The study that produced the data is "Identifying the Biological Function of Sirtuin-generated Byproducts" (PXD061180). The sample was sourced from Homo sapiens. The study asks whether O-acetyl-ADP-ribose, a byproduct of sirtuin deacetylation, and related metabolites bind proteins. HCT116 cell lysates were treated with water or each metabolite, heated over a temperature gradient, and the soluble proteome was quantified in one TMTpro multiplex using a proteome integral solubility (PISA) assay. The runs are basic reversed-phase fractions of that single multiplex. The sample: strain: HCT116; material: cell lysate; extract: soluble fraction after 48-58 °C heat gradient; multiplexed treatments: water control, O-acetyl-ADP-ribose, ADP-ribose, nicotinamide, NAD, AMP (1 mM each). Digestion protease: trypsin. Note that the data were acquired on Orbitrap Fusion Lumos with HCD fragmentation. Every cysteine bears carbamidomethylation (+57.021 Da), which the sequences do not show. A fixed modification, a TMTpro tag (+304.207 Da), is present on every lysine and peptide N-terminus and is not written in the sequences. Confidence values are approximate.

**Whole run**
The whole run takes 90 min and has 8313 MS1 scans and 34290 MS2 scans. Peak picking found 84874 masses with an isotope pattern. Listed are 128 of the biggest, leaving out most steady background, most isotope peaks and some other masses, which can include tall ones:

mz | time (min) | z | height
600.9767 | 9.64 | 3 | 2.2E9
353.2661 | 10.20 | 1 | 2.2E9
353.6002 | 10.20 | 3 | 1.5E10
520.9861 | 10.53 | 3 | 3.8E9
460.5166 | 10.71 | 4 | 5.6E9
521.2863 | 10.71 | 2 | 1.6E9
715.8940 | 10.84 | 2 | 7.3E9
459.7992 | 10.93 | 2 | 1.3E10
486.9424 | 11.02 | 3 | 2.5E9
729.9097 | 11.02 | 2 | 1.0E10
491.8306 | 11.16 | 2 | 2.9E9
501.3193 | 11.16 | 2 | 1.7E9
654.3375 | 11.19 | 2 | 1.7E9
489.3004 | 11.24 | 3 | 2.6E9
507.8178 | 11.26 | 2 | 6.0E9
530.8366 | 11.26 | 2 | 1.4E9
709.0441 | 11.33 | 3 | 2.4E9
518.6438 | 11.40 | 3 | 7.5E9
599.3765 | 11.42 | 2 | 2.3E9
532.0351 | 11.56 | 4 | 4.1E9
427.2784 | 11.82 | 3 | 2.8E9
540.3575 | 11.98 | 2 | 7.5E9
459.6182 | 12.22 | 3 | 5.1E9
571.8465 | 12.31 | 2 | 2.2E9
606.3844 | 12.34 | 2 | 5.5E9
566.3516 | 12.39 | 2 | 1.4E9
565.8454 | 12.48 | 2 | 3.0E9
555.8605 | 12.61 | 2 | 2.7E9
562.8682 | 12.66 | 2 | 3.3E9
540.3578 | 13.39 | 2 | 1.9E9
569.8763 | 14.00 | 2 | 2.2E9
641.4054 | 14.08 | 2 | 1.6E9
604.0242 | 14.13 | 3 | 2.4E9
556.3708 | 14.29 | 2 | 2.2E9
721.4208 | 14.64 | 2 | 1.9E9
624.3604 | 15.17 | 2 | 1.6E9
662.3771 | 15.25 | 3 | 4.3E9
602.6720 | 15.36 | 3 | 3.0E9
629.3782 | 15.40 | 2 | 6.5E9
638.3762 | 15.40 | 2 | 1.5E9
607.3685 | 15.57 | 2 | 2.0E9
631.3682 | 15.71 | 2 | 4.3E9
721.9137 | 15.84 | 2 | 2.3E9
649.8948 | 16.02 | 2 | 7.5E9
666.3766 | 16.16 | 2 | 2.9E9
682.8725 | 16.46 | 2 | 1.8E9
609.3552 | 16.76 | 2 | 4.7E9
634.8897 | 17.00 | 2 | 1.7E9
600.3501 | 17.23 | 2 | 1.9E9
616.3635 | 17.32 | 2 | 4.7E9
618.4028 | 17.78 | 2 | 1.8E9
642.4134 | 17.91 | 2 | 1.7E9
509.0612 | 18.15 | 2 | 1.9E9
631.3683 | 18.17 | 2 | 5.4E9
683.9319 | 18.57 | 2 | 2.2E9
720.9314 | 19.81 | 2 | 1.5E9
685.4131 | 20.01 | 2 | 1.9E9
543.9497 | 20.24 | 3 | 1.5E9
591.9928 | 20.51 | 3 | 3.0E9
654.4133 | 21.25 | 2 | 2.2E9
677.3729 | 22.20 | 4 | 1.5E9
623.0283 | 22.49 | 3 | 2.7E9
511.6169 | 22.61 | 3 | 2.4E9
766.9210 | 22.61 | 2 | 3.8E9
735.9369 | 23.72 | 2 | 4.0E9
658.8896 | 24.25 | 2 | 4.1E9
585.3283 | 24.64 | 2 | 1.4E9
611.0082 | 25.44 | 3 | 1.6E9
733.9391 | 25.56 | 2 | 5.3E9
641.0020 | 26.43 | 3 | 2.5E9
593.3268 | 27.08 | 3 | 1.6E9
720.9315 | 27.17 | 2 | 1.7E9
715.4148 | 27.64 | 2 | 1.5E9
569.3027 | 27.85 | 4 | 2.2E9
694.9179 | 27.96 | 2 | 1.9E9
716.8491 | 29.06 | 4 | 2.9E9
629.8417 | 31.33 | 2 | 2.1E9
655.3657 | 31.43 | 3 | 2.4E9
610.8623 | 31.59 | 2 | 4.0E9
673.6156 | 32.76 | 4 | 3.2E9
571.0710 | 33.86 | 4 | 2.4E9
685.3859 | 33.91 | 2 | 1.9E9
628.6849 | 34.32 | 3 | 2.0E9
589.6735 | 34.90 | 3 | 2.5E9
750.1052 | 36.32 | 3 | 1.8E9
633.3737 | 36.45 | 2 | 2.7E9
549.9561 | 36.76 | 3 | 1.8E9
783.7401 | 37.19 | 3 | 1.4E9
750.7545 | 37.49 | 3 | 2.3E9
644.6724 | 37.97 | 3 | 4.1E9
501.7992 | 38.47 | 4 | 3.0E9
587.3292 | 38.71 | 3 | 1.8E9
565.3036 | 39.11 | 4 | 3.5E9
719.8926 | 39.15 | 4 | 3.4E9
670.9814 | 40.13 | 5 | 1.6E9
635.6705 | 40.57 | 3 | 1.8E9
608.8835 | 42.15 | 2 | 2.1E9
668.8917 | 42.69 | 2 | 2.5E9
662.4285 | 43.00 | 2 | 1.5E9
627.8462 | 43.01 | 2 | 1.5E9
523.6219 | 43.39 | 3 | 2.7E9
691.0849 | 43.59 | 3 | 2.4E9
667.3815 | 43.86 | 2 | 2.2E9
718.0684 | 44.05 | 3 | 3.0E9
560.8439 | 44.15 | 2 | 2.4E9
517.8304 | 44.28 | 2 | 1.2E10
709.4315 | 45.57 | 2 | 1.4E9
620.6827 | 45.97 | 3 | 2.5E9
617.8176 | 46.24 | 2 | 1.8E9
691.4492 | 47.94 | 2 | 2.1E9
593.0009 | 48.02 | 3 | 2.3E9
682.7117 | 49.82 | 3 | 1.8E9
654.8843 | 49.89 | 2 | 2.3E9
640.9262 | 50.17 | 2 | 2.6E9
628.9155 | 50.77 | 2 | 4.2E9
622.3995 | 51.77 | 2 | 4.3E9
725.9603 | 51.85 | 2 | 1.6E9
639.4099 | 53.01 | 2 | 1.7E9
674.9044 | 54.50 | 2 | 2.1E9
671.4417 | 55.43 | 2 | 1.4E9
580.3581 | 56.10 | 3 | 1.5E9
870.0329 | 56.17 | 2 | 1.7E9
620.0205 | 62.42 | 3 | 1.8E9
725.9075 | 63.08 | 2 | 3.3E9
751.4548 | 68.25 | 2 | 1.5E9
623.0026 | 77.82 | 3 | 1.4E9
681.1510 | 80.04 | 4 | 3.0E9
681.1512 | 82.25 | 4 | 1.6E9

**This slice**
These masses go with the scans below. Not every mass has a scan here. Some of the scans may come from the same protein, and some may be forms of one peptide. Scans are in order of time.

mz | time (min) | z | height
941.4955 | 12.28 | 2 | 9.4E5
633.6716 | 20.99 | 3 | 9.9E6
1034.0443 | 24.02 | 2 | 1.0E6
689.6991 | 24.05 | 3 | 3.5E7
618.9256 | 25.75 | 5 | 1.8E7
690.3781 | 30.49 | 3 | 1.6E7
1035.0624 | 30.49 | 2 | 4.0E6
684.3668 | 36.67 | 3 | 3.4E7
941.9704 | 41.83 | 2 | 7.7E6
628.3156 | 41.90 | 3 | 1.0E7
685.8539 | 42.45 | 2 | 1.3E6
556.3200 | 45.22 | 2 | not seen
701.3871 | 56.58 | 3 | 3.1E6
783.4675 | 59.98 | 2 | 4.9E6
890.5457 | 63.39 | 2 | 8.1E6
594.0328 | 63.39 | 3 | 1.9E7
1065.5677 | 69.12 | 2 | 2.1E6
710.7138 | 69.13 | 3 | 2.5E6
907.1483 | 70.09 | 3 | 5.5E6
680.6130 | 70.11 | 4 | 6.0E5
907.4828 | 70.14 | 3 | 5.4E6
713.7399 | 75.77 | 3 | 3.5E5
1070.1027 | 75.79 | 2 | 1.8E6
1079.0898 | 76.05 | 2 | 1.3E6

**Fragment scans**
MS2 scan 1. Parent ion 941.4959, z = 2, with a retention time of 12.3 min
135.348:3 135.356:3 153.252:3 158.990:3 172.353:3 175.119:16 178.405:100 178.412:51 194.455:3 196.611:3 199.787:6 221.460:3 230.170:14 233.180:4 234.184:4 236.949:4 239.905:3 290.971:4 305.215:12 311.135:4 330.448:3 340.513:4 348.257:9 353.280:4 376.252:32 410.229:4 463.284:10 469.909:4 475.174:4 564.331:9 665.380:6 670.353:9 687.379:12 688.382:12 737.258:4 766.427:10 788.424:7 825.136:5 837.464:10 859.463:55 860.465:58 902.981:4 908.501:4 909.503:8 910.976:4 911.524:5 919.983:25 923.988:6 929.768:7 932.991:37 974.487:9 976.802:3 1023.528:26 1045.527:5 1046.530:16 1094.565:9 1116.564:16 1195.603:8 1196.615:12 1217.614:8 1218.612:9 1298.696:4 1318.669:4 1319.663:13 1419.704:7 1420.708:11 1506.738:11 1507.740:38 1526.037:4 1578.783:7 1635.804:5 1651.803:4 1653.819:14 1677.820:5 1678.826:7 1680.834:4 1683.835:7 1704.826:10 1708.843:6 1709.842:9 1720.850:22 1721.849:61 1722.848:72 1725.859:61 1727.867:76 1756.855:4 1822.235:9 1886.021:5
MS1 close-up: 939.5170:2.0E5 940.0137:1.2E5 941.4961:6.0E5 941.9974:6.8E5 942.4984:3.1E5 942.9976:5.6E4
Best match: ASTTTAADATPSGSLAR, probability 0.99
Annotated peaks:
- y1, 175.119
- y7, 687.379
- y8, 788.424
- y9, 859.463
- y10, 974.487
- y11, 1045.527
- y12, 1116.564
- y13, 1217.614
- y14, 1318.669
- y15, 1419.704
- y16, 1506.738
- b1, 376.252
- b2, 463.284
- b3, 564.331
- b4, 665.380
- b5, 766.427
- b6, 837.464
- b7, 908.501
- b8, 1023.528
- b9, 1094.565
- b10, 1195.603
- y7-17, 670.353
- a1, 348.257
- whole tag, 305.215
- y9 isotope, 860.465
- y13 isotope, 1218.612
- y15 isotope, 1420.708

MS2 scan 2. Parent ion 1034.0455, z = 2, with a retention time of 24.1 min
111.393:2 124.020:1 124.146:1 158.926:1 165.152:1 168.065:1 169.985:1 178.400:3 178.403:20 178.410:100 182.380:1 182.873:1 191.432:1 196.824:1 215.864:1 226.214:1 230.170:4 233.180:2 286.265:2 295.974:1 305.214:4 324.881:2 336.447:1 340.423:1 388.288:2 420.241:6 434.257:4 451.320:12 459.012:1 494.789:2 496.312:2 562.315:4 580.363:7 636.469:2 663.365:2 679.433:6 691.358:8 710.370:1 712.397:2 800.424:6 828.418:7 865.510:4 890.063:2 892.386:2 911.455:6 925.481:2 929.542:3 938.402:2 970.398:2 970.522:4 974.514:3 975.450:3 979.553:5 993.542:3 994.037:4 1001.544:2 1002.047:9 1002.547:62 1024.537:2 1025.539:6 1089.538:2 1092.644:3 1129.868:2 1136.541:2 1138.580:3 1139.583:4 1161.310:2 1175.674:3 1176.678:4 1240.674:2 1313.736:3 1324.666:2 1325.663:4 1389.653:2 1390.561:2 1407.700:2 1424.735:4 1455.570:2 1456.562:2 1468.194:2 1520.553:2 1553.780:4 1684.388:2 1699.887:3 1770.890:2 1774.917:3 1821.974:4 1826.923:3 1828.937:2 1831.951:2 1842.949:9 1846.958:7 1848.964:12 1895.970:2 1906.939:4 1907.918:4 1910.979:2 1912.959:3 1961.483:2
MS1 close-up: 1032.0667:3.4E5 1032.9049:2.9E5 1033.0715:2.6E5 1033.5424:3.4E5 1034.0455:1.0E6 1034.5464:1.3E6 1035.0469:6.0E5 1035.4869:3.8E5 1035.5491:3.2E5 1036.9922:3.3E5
Best match: EQEHM[+15.9949]INWVEK, probability 0.90
Annotated peaks:
- y1, 451.320
- y2, 580.363
- y3, 679.433
- y4, 865.510
- y5, 979.553
- y6, 1092.644
- b1, 434.257
- b2, 562.315
- b3, 691.358
- b4, 828.418
- b5, 975.450
- y7-64, 1175.674
- b5-64, 911.455
- b6-64, 1024.537
- b7-64, 1138.580
- b8-64, 1324.666
- a3, 663.365
- a4, 800.424
- p-64^2, 1002.047
- p-17^2, 1025.539
- whole tag, 305.214
- b7-64 isotope, 1139.583
- y7-64 isotope, 1176.678

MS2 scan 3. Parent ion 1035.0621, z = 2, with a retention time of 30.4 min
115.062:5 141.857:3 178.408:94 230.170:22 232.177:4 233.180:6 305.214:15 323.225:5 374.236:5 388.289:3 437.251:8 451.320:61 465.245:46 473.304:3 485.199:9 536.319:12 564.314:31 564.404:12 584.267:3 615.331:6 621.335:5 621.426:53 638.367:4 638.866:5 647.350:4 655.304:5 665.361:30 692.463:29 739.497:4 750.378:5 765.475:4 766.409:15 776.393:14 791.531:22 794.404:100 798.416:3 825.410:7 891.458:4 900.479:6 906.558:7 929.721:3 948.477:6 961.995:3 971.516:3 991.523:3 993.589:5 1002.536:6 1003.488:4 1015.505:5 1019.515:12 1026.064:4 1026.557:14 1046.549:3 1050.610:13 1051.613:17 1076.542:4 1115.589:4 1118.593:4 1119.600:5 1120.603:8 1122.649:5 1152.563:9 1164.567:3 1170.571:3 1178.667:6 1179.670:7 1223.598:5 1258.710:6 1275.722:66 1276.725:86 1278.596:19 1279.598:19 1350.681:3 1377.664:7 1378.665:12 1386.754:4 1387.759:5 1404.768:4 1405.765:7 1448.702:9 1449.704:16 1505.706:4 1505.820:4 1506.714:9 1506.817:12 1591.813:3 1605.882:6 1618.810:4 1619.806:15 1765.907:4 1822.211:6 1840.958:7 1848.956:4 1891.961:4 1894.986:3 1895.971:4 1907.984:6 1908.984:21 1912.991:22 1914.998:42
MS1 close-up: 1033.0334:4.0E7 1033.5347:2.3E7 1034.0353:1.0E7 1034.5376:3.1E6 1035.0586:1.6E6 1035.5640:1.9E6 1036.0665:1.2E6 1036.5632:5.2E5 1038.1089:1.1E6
Best match: CVTEPGAGSDVAGIK, probability 0.99
Annotated peaks:
- y1, 451.320
- y2, 564.404
- y3, 621.426
- y4, 692.463
- y5, 791.531
- y6, 906.558
- y7, 993.589
- y8, 1050.610
- y10, 1178.667
- y11, 1275.722
- y11^2, 638.367
- y12, 1404.768
- y13, 1505.820
- b1, 465.245
- b2, 564.314
- b3, 665.361
- b4, 794.404
- b5, 891.458
- b6, 948.477
- b7, 1019.515
- b8, 1076.542
- b10, 1278.596
- b11, 1377.664
- b12, 1448.702
- b14, 1618.810
- y12-18, 1386.754
- b3-18, 647.350
- b4-18, 776.393
- a1, 437.251
- a2, 536.319
- a4, 766.409
- a7, 991.523
- p-18^2, 1026.064
- p-17^2, 1026.557
- PGAGSD internal, 485.199
- whole tag, 305.214
- y11^2 isotope, 638.866
- y8 isotope, 1051.613
- y10 isotope, 1179.670
- y11 isotope, 1276.725
- b10 isotope, 1279.598
- y12-18 isotope, 1387.759
- y12 isotope, 1405.765
- b12 isotope, 1449.704

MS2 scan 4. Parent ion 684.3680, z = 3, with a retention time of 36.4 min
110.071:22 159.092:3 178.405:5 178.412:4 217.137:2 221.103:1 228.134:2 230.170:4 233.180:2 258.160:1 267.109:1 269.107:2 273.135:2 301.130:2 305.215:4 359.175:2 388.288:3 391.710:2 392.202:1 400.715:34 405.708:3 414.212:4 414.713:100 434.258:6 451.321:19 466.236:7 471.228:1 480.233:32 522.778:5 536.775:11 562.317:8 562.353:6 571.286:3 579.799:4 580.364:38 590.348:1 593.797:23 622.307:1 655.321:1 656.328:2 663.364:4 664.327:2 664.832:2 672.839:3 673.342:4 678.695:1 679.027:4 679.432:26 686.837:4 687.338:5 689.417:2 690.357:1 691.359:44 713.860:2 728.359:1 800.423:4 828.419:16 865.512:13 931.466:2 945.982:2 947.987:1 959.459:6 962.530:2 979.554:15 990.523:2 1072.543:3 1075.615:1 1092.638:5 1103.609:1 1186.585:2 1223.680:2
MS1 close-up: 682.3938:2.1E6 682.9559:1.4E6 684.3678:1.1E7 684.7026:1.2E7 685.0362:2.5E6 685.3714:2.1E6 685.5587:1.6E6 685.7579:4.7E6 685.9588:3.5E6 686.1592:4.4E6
Compared with scan 2, this peptide measures about 15.99 Da lighter. Recurring here: that scan's b3, b4, y1, y2, y3, y4, y5 and y6. Moved by the same mass: scan 2's b5 to 959.459.
Best match: EQEHMINWVEK, probability 0.99
Annotated peaks:
- y1, 451.321
- y2, 580.364
- y3, 679.432
- y4, 865.512
- y5, 979.554
- y6, 1092.638
- y7, 1223.680
- b1, 434.258
- b2, 562.317
- b3, 691.359
- b4, 828.419
- b4^2, 414.713
- b5, 959.459
- b5^2, 480.233
- b6, 1072.543
- b6^2, 536.775
- b7, 1186.585
- b7^2, 593.797
- b8^2, 686.837
- y2-18, 562.353
- y5-17, 962.530
- y6-17, 1075.615
- y10-18^2, 800.423
- b4-18^2, 405.708
- b5-18^2, 471.228
- a3, 663.364
- a5, 931.466
- p-17^3, 678.695
- IN internal, 228.134
- EH internal, 267.109
- HM internal, 269.107
- NW-28 internal, 273.135
- NW internal, 301.130
- MIN internal, 359.175
- INW internal, 414.212
- imm H, 110.071
- imm W, 159.092
- whole tag, 305.215
- b8^2 isotope, 687.338

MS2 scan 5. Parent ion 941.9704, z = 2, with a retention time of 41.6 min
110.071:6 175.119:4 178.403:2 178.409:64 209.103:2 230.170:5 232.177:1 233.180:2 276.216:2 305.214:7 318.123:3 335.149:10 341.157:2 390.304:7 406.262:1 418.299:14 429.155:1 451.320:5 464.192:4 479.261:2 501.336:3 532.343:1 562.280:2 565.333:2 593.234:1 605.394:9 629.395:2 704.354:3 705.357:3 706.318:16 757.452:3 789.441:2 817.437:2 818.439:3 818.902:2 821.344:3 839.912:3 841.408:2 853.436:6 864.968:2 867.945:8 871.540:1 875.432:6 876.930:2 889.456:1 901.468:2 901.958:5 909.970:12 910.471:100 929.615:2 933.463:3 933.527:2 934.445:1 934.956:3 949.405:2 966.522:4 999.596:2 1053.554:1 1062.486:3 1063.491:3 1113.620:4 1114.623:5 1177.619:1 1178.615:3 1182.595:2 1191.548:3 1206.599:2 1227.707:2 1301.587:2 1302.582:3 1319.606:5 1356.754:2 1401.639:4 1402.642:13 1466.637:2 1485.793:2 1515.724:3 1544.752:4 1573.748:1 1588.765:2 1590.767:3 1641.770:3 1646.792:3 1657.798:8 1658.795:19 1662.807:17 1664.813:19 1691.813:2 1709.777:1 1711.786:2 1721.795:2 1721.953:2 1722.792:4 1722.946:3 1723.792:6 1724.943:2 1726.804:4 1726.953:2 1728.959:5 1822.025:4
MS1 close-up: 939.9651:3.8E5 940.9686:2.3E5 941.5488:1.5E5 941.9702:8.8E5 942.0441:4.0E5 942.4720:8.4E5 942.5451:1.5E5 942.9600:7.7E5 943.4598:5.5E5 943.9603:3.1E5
Best match: LM[+15.9949]QQLQDLEECR, probability 0.90
Annotated peaks:
- y1, 175.119
- y2, 335.149
- y3, 464.192
- y4, 593.234
- y5, 706.318
- y6, 821.344
- y7, 949.405
- y8, 1062.486
- b1, 418.299
- b2, 565.333
- b7, 1177.619
- y2-17, 318.123
- y10-17, 1301.587
- y11-64, 1401.639
- b2-64, 501.336
- b3-64, 629.395
- b4-64, 757.452
- b7-64, 1113.620
- a1, 390.304
- p-64^2, 909.970
- p-17^2, 933.463
- whole tag, 305.214
- y8 isotope, 1063.491
- b7-64 isotope, 1114.623

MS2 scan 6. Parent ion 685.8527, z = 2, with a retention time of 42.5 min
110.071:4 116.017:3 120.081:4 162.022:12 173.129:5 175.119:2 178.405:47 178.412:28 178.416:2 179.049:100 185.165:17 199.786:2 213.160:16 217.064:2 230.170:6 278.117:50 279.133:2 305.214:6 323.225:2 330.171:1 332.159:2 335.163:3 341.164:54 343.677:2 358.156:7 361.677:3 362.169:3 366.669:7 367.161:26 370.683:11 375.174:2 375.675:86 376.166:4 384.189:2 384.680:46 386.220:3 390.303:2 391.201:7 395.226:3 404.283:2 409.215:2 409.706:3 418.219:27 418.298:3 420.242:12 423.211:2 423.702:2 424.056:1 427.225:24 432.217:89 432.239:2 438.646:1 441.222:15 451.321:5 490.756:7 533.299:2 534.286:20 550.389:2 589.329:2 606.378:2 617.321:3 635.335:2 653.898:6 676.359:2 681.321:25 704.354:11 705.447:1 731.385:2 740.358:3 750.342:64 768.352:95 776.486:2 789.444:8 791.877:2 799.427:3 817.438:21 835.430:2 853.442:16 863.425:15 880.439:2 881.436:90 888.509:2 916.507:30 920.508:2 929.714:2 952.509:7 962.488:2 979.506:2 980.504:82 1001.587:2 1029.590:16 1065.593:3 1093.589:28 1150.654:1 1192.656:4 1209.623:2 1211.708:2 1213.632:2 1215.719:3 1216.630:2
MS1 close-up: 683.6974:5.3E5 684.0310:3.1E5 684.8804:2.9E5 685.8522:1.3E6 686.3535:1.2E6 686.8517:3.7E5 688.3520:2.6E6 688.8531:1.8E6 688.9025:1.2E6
Best match: DNM[+15.9949]SIVLVC, probability 0.99
Annotated peaks:
- y1, 179.049
- y2, 278.117
- y3, 391.201
- b1, 420.242
- b2, 534.286
- b3, 681.321
- b4, 768.352
- b5, 881.436
- b6, 980.504
- b7, 1093.589
- b8, 1192.656
- b3-64, 617.321
- b4-64, 704.354
- b4-18, 750.342
- b5-64, 817.438
- b5-18, 863.425
- b6-64, 916.507
- b6-18, 962.488
- b7-64, 1029.590
- a4, 740.358
- a5, 853.442
- a6, 952.509
- a7, 1065.593
- IV-28 internal, 185.165
- IV internal, 213.160
- whole tag, 305.214

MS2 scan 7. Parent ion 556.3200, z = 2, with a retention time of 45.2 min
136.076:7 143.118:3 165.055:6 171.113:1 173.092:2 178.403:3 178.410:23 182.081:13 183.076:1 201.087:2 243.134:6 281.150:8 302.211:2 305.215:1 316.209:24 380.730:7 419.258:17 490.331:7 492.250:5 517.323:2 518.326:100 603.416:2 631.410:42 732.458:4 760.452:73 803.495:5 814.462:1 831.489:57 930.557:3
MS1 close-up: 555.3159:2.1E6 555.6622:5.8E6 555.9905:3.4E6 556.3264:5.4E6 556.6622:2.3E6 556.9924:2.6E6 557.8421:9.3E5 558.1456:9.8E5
Best match: NVIEAVY, probability 0.99
Annotated peaks:
- y1, 182.081
- y2, 281.150
- b1, 419.258
- b2, 518.326
- b3, 631.410
- b4, 760.452
- b5, 831.489
- b6, 930.557
- b5-17, 814.462
- a2, 490.331
- a3, 603.416
- a4, 732.458
- a5, 803.495
- AV-28 internal, 143.118
- AV internal, 171.113
- EA-28 internal, 173.092
- EA-18 internal, 183.076
- EA internal, 201.087
- IE internal, 243.134
- imm Y, 136.076
- whole tag, 305.215

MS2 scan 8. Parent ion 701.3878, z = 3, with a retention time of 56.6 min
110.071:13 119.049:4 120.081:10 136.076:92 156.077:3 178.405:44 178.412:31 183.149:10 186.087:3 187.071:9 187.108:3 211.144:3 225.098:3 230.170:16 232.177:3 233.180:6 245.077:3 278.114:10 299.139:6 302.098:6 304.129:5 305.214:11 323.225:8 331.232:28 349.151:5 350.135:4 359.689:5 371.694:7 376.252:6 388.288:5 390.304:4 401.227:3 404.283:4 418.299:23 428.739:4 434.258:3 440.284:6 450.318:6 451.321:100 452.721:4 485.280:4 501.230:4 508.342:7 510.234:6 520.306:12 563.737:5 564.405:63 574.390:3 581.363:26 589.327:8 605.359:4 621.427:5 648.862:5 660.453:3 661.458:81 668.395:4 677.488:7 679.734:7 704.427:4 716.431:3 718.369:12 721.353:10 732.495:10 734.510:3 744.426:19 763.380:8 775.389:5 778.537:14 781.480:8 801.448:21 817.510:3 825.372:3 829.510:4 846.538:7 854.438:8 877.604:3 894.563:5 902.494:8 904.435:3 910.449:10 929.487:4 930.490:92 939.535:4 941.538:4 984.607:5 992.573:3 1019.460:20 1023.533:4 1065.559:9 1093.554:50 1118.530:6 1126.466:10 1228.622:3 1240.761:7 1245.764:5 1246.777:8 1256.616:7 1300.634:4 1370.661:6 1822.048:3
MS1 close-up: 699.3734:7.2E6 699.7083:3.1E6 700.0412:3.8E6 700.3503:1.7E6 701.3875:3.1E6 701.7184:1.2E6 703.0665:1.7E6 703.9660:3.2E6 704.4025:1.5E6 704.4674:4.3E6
Best match: LYYGEYYNAPLK, probability 0.99
Annotated peaks:
- y1, 451.321
- y2, 564.405
- y3, 661.458
- y3^2, 331.232
- y4, 732.495
- y5, 846.538
- b1, 418.299
- b2, 581.363
- b3, 744.426
- b4, 801.448
- b5, 930.490
- b6, 1093.554
- b7, 1256.616
- b8, 1370.661
- y5-17, 829.510
- y6-17, 992.573
- a1, 390.304
- a3, 716.431
- a5, 902.494
- a6, 1065.559
- a7, 1228.622
- PL-28 internal, 183.149
- NA internal, 186.087
- GE internal, 187.071
- PL internal, 211.144
- YN internal, 278.114
- YNA internal, 349.151
- YGE internal, 350.135
- imm Y, 136.076
- whole tag, 305.214

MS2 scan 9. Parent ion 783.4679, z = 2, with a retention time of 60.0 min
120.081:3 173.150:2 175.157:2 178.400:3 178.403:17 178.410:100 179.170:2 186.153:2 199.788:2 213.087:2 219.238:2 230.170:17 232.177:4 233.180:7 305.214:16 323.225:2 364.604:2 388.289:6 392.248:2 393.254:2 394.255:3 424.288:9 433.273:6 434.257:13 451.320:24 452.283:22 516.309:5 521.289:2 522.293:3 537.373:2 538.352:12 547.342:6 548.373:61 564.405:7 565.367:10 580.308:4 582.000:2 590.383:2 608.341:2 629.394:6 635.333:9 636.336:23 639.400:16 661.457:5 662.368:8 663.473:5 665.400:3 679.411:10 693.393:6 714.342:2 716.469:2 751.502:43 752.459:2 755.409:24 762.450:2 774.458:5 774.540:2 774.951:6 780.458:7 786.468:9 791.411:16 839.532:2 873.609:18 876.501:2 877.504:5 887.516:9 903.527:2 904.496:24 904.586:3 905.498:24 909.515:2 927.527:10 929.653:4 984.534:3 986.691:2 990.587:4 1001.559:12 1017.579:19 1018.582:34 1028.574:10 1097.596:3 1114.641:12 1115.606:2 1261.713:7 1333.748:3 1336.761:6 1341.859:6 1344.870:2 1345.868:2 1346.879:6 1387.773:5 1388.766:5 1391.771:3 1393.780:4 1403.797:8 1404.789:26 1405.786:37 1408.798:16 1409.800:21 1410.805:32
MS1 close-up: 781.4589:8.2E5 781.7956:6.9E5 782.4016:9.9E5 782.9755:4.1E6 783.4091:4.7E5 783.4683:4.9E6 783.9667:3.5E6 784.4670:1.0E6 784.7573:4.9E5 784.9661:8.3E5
Best match: FLNTFTSK, probability 0.90
Annotated peaks:
- y1, 451.320
- y2, 538.352
- y3, 639.400
- y4, 786.468
- y5, 887.516
- y6, 1001.559
- y7, 1114.641
- b1, 452.283
- b2, 565.367
- b3, 679.411
- b4, 780.458
- b5, 927.527
- b6, 1028.574
- b7, 1115.606
- y6-17, 984.534
- b4-18, 762.450
- b5-18, 909.515
- b7-18, 1097.596
- a1, 424.288
- a2, 537.373
- a4, 752.459
- p-18^2, 774.458
- p-17^2, 774.951
- imm F, 120.081
- whole tag, 305.214

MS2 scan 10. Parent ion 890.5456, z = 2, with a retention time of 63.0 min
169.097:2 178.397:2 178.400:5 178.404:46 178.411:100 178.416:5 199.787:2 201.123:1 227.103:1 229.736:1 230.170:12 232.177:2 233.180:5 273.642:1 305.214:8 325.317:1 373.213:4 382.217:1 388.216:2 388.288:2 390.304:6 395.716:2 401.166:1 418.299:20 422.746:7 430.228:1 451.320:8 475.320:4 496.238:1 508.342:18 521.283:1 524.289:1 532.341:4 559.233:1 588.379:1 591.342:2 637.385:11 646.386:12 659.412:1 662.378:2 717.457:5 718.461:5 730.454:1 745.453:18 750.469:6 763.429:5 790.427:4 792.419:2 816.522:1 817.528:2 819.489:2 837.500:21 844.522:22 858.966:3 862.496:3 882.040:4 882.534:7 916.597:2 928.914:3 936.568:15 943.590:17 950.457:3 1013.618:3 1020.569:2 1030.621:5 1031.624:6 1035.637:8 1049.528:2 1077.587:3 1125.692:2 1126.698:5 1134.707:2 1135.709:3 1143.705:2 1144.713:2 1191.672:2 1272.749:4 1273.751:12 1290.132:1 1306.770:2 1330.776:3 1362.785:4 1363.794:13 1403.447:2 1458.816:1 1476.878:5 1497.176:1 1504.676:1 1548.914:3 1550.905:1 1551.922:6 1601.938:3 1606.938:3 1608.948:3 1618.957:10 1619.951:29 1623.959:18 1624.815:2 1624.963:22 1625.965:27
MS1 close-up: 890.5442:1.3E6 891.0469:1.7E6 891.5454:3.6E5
Best match: LGGNVVVSLEGK, probability 0.99
Annotated peaks:
- y1, 451.320
- y2, 508.342
- y3, 637.385
- y4, 750.469
- y5, 837.500
- y6, 936.568
- y7, 1035.637
- y8, 1134.707
- y11, 1362.785
- b1, 418.299
- b2, 475.320
- b3, 532.341
- b4, 646.386
- b5, 745.453
- b6, 844.522
- b7, 943.590
- b8, 1030.621
- b9, 1143.705
- b10, 1272.749
- y5-18, 819.489
- b9-18, 1125.692
- a1, 390.304
- a5, 717.457
- a6, 816.522
- p-17^2, 882.040
- whole tag, 305.214

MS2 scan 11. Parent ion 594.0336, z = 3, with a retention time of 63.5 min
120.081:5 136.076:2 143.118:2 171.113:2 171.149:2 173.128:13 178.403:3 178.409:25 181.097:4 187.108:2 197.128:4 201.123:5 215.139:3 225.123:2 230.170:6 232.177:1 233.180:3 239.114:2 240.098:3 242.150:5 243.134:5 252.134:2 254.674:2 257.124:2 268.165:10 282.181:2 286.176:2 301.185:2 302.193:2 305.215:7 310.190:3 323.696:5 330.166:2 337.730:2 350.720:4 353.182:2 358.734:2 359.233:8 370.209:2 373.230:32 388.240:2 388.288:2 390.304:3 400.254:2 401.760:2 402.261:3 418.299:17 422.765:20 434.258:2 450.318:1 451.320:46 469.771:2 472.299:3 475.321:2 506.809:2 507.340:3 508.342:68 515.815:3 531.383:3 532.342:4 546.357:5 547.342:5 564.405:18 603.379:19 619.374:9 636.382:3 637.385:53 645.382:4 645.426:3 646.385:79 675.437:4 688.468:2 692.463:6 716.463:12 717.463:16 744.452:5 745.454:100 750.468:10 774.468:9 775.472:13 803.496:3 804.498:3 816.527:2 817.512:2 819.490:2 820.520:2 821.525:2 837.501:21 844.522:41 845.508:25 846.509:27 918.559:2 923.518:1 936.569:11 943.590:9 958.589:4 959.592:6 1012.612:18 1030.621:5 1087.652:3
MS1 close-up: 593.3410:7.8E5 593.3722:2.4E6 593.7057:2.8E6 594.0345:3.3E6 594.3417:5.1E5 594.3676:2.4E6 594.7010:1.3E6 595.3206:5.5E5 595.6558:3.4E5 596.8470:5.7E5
Same neutral mass as scan 10, in a different charge state. The peaks in common include that scan's b7, b8, y1, y2, y3, y4, y5 and y6.
Best match: LGGNVVVSLEGK, probability 0.99
Annotated peaks:
- y1, 451.320
- y2, 508.342
- y2^2, 254.674
- y3, 637.385
- y4, 750.468
- y5, 837.501
- y6, 936.569
- b1, 418.299
- b2, 475.321
- b3, 532.342
- b4, 646.385
- b5, 745.454
- b6, 844.522
- b7, 943.590
- b8, 1030.621
- y3-18, 619.374
- y3-18^2, 310.190
- y5-18, 819.490
- y6-18, 918.559
- b8-18, 1012.612
- a1, 390.304
- a5, 717.463
- a6, 816.527
- SL-28 internal, 173.128
- VS internal, 187.108
- SL internal, 201.123
- LE-28 internal, 215.139
- LE-18 internal, 225.123
- LE internal, 243.134
- VVS-18 internal, 268.165
- VVS internal, 286.176
- SLE internal, 330.166
- GNVV internal, 370.209
- whole tag, 305.215

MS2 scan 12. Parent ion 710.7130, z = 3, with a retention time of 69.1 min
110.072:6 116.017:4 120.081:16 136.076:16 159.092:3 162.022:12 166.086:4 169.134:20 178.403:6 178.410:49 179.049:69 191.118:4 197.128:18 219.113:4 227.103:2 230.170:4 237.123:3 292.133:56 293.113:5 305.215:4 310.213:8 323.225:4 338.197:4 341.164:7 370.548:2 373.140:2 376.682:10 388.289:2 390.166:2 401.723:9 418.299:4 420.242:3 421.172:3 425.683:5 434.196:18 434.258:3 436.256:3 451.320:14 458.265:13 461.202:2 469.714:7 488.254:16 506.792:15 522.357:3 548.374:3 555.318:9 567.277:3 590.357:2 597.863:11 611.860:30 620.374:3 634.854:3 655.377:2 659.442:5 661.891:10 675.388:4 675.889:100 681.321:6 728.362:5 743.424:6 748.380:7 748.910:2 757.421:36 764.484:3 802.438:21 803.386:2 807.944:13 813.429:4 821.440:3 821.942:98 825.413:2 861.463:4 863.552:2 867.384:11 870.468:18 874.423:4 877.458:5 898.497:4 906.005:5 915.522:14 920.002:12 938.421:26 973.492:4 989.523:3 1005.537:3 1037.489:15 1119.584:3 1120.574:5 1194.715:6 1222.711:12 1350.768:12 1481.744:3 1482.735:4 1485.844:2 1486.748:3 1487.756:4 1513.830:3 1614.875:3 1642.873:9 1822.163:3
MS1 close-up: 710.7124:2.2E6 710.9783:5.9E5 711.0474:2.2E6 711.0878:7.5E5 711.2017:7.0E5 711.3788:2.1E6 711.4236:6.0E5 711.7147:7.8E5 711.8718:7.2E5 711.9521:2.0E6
Best match: ERPDLPPIQYEPVLC, probability 0.99
Annotated peaks:
- y1, 179.049
- y2, 292.133
- y4, 488.254
- b1, 434.258
- b2, 590.357
- b4, 802.438
- b4^2, 401.723
- b5, 915.522
- b5^2, 458.265
- b6^2, 506.792
- b7^2, 555.318
- b8, 1222.711
- b8^2, 611.860
- b9, 1350.768
- b9^2, 675.889
- b10, 1513.830
- b10^2, 757.421
- b11, 1642.873
- b11^2, 821.942
- b12^2, 870.468
- b13^2, 920.002
- b5-17, 898.497
- b10-17^2, 748.910
- b11-17^2, 813.429
- b12-18^2, 861.463
- a8, 1194.715
- a10, 1485.844
- a11, 1614.875
- PV-28 internal, 169.134
- PV internal, 197.128
- EP internal, 227.103
- YE internal, 293.113
- PVL internal, 310.213
- YEP internal, 390.166
- QYE internal, 421.172
- PPIQ internal, 436.256
- PPIQYE internal, 728.362
- imm Y, 136.076
- whole tag, 305.215

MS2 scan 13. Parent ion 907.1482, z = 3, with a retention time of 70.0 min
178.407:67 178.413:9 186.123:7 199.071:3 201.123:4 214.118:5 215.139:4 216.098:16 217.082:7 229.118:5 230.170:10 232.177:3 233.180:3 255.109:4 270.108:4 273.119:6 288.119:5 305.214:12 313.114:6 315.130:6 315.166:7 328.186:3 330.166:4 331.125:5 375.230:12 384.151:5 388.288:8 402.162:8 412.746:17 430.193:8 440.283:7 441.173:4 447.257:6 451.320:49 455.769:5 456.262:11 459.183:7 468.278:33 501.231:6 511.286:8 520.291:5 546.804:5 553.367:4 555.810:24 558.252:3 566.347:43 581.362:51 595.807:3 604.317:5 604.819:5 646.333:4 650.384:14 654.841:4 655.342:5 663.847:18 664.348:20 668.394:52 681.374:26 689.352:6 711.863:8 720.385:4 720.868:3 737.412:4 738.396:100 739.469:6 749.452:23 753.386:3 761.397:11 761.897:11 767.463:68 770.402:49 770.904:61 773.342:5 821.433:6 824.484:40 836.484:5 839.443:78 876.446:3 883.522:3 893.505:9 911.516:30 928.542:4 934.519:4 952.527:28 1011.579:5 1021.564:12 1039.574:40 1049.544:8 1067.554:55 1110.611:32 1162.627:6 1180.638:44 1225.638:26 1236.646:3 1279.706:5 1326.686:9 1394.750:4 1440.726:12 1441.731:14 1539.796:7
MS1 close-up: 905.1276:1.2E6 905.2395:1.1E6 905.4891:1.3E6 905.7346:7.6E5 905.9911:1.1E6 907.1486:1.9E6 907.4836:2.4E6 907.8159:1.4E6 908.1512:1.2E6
Best match: YISVGSQADTNVIDLTGDDK, probability 0.99
Annotated peaks:
- y1, 451.320
- y2, 566.347
- y3, 681.374
- y4, 738.396
- y5, 839.443
- y6, 952.527
- y7, 1067.554
- y8, 1180.638
- y9, 1279.706
- b1, 468.278
- b2, 581.362
- b3, 668.394
- b4, 767.463
- b5, 824.484
- b6, 911.516
- b7, 1039.574
- b8, 1110.611
- b9, 1225.638
- b10, 1326.686
- b11, 1440.726
- b12, 1539.796
- y3-17, 664.348
- y4-18, 720.385
- y5-18, 821.433
- y6-18, 934.519
- y7-18, 1049.544
- y8-18, 1162.627
- b3-18, 650.384
- b4-18, 749.452
- b6-18, 893.505
- b7-18, 1021.564
- a1, 440.283
- a2, 553.367
- a4, 739.469
- a6, 883.522
- a7, 1011.579
- NV-28 internal, 186.123
- DT-18 internal, 199.071
- IS internal, 201.123
- NV internal, 214.118
- LT internal, 215.139
- SQ internal, 216.098
- DT internal, 217.082
- ID internal, 229.118
- GSQ-18 internal, 255.109
- ADT-18 internal, 270.108
- GSQ internal, 273.119
- ADT internal, 288.119
- DTN-18 internal, 313.114
- QAD internal, 315.130
- TNV internal, 315.166
- VID internal, 328.186
- DLT internal, 330.166
- DTN internal, 331.125
- SQAD internal, 402.162
- DTNV internal, 430.193
- whole tag, 305.214
- b11 isotope, 1441.731

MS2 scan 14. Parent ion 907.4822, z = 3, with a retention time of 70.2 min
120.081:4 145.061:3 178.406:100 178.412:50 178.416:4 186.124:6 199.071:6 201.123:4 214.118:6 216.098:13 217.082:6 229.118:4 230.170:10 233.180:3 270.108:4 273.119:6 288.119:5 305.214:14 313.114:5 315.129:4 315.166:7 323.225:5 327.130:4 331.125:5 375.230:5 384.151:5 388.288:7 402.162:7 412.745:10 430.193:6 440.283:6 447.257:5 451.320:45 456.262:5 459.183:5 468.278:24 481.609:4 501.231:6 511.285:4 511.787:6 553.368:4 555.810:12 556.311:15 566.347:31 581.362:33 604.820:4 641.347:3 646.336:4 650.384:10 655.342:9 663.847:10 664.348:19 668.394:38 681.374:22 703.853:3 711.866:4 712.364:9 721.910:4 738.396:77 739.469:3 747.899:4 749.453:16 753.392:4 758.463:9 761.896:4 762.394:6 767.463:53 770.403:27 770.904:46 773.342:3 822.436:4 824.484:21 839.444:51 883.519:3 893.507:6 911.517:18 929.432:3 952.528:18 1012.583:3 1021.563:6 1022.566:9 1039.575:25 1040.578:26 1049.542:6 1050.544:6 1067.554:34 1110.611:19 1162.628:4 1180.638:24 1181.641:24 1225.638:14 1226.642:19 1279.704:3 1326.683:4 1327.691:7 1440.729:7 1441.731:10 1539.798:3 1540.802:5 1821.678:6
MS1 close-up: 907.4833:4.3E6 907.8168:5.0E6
Best match: YISVGSQADTNVIDLTGDDK isolated at M+1, probability 0.99
Annotated peaks:
- y1, 451.320
- y2, 566.347
- y3, 681.374
- y4, 738.396
- y5, 839.444
- y6, 952.528
- y7, 1067.554
- y8, 1180.638
- y9, 1279.704
- y11^2, 747.899
- b1, 468.278
- b2, 581.362
- b3, 668.394
- b4, 767.463
- b5, 824.484
- b6, 911.517
- b7, 1039.575
- b8, 1110.611
- b9, 1225.638
- b10, 1326.683
- b11, 1440.729
- b12, 1539.798
- y3-17, 664.348
- y7-18, 1049.542
- y8-18, 1162.628
- b3-18, 650.384
- b4-18, 749.453
- b6-18, 893.507
- b7-18, 1021.563
- a1, 440.283
- a2, 553.368
- a4, 739.469
- a6, 883.519
- GS internal, 145.061
- NV-28 internal, 186.124
- DT-18 internal, 199.071
- IS internal, 201.123
- NV internal, 214.118
- SQ internal, 216.098
- DT internal, 217.082
- ID internal, 229.118
- ADT-18 internal, 270.108
- GSQ internal, 273.119
- ADT internal, 288.119
- DTN-18 internal, 313.114
- QAD internal, 315.129
- TNV internal, 315.166
- DTN internal, 331.125
- SQAD internal, 402.162
- DTNV internal, 430.193
- whole tag, 305.214
- b7-18 isotope, 1022.566
- b7 isotope, 1040.578
- y7-18 isotope, 1050.544
- y8 isotope, 1181.641
- b9 isotope, 1226.642
- b10 isotope, 1327.691
- b11 isotope, 1441.731
- b12 isotope, 1540.802

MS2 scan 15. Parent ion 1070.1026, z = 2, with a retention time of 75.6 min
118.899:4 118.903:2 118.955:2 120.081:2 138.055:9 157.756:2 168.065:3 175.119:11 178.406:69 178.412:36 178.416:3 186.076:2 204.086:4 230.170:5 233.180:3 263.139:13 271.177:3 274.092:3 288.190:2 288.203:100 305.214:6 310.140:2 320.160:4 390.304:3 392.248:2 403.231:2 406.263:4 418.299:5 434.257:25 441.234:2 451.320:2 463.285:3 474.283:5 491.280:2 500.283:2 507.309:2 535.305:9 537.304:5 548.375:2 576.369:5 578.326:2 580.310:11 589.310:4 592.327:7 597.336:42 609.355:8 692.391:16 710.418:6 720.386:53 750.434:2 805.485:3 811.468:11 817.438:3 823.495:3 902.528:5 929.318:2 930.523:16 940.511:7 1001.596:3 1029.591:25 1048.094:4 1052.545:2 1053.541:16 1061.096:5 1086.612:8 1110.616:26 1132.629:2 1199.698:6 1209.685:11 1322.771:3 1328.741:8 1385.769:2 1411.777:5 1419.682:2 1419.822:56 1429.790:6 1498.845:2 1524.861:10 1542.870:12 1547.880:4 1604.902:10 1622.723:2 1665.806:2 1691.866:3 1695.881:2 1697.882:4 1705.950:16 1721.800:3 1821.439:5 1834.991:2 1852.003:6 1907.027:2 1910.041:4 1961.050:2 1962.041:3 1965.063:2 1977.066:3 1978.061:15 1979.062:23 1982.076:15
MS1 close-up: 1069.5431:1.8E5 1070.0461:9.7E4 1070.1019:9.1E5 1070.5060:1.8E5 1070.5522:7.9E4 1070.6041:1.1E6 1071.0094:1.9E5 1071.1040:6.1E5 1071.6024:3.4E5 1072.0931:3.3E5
Best match: ETGQPLVGIETLPPDLR, probability 0.99
Annotated peaks:
- y1, 175.119
- y2, 288.203
- y3, 403.231
- y4, 500.283
- y5, 597.336
- y6, 710.418
- y7, 811.468
- y8, 940.511
- y10, 1110.616
- y11, 1209.685
- y12, 1322.771
- y13, 1419.822
- y14, 1547.880
- y15, 1604.902
- y16, 1705.950
- b1, 434.257
- b2, 535.305
- b3, 592.327
- b4, 720.386
- b5, 817.438
- b6, 930.523
- b7, 1029.591
- b8, 1086.612
- b9, 1199.698
- b10, 1328.741
- b11, 1429.790
- b12, 1542.870
- b15, 1852.003
- y2-17, 271.177
- y5-17, 580.310
- b11-18, 1411.777
- b12-18, 1524.861
- b15-17, 1834.991
- a1, 406.263
- a2, 507.309
- a4, 692.391
- a6, 902.528
- a7, 1001.596
- p-18^2, 1061.096
- PPD internal, 310.140
- ETLP internal, 441.234
- whole tag, 305.214

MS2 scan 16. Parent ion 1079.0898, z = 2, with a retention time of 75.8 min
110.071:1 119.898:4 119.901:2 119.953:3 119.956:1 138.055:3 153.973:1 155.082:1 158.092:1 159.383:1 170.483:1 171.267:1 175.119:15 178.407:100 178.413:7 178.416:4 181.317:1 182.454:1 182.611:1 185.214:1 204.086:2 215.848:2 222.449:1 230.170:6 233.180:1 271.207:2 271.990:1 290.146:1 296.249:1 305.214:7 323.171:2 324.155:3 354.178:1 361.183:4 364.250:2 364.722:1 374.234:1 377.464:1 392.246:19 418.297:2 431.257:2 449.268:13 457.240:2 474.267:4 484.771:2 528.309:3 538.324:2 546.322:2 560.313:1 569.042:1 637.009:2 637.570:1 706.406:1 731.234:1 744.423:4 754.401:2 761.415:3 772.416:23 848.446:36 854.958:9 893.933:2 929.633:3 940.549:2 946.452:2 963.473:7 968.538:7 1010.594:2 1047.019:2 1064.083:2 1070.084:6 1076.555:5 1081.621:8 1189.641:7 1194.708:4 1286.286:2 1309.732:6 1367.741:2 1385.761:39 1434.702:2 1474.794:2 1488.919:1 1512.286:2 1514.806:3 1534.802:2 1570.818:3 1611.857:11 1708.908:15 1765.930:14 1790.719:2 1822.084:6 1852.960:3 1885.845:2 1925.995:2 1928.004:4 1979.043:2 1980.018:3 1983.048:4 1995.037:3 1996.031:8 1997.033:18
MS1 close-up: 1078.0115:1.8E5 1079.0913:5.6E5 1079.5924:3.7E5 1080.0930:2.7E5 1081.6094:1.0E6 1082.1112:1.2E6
Best match: SGPPEPVLLDSSSILADR, probability 0.99
Annotated peaks:
- y1, 175.119
- y2, 290.146
- y3, 361.183
- y4, 474.267
- y7, 761.415
- y8, 848.446
- y9, 963.473
- y10, 1076.555
- y11, 1189.641
- y13, 1385.761
- y14, 1514.806
- y15, 1611.857
- y16, 1708.908
- y16^2, 854.958
- y17, 1765.930
- b1, 392.246
- b2, 449.268
- b3, 546.322
- b5, 772.416
- b7, 968.538
- b8, 1081.621
- b9, 1194.708
- b10, 1309.732
- b13, 1570.818
- b17, 1983.048
- y1-17, 158.092
- y4-17, 457.240
- y9-17, 946.452
- y13-18, 1367.741
- b2-18, 431.257
- b3-18, 528.309
- b5-18, 754.401
- a1, 364.250
- a5, 744.423
- p-18^2, 1070.084
- GP internal, 155.082
- PPE internal, 324.155
- PVLLD internal, 538.324
- whole tag, 305.214

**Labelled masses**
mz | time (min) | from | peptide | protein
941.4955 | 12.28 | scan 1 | ASTTTAADATPSGSLAR | CORO1B
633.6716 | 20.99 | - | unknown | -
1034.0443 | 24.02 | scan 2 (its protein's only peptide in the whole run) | EQEHM[+15.9949]INWVEK | ATP5PB (rests on one peptide)
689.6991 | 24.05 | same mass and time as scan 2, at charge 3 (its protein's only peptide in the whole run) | EQEHM[+15.9949]INWVEK | ATP5PB (rests on one peptide)
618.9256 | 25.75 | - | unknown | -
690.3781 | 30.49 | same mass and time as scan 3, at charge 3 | CVTEPGAGSDVAGIK | ACADM
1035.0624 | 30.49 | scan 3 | CVTEPGAGSDVAGIK | ACADM
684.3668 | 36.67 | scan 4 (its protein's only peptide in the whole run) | EQEHMINWVEK | ATP5PB (rests on one peptide)
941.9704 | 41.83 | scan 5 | LM[+15.9949]QQLQDLEECR | LZIC
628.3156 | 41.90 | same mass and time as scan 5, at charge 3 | LM[+15.9949]QQLQDLEECR | LZIC
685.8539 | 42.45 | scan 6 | DNM[+15.9949]SIVLVC | PPM1B
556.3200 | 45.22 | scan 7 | NVIEAVY | PPM1B (or a close relative)
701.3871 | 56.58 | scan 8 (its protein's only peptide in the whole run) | LYYGEYYNAPLK | SUSD1 (rests on one peptide)
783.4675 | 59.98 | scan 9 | FLNTFTSK | CORO1B
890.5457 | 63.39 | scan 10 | LGGNVVVSLEGK | CFL2
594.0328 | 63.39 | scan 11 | LGGNVVVSLEGK | CFL2
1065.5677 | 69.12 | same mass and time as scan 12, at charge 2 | ERPDLPPIQYEPVLC | SEC23A
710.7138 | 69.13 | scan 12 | ERPDLPPIQYEPVLC | SEC23A
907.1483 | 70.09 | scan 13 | YISVGSQADTNVIDLTGDDK | USP25
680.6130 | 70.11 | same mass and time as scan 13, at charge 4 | YISVGSQADTNVIDLTGDDK | USP25
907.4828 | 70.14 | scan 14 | YISVGSQADTNVIDLTGDDK isolated at M+1 | USP25
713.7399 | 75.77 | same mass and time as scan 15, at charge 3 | ETGQPLVGIETLPPDLR | USP25
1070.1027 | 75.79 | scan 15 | ETGQPLVGIETLPPDLR | USP25
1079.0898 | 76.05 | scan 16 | SGPPEPVLLDSSSILADR | SEC23A

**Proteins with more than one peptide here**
- Scans 1 and 9: 2 peptides of Coronin-1B (CORO1B, Q9BR76). These scans cover residues 306-313 and 430-446 of its 489 residues.
- Scans 6 and 7: 2 peptides of Protein phosphatase 1B (PPM1B, O75688). These scans cover residues 286-294 and 361-367 of its 479 residues. 1 of the peptides could also come from a close relative.
- Scans 12 and 16: 2 peptides of Protein transport protein Sec23A (SEC23A, Q15436). These scans cover residues 47-61 and 629-646 of its 765 residues.
- Scans 13, 14 and 15: 2 peptides of Ubiquitin carboxyl-terminal hydrolase 25 (USP25, Q9UHP3). These scans cover residues 80-99 and 670-686 of its 1055 residues.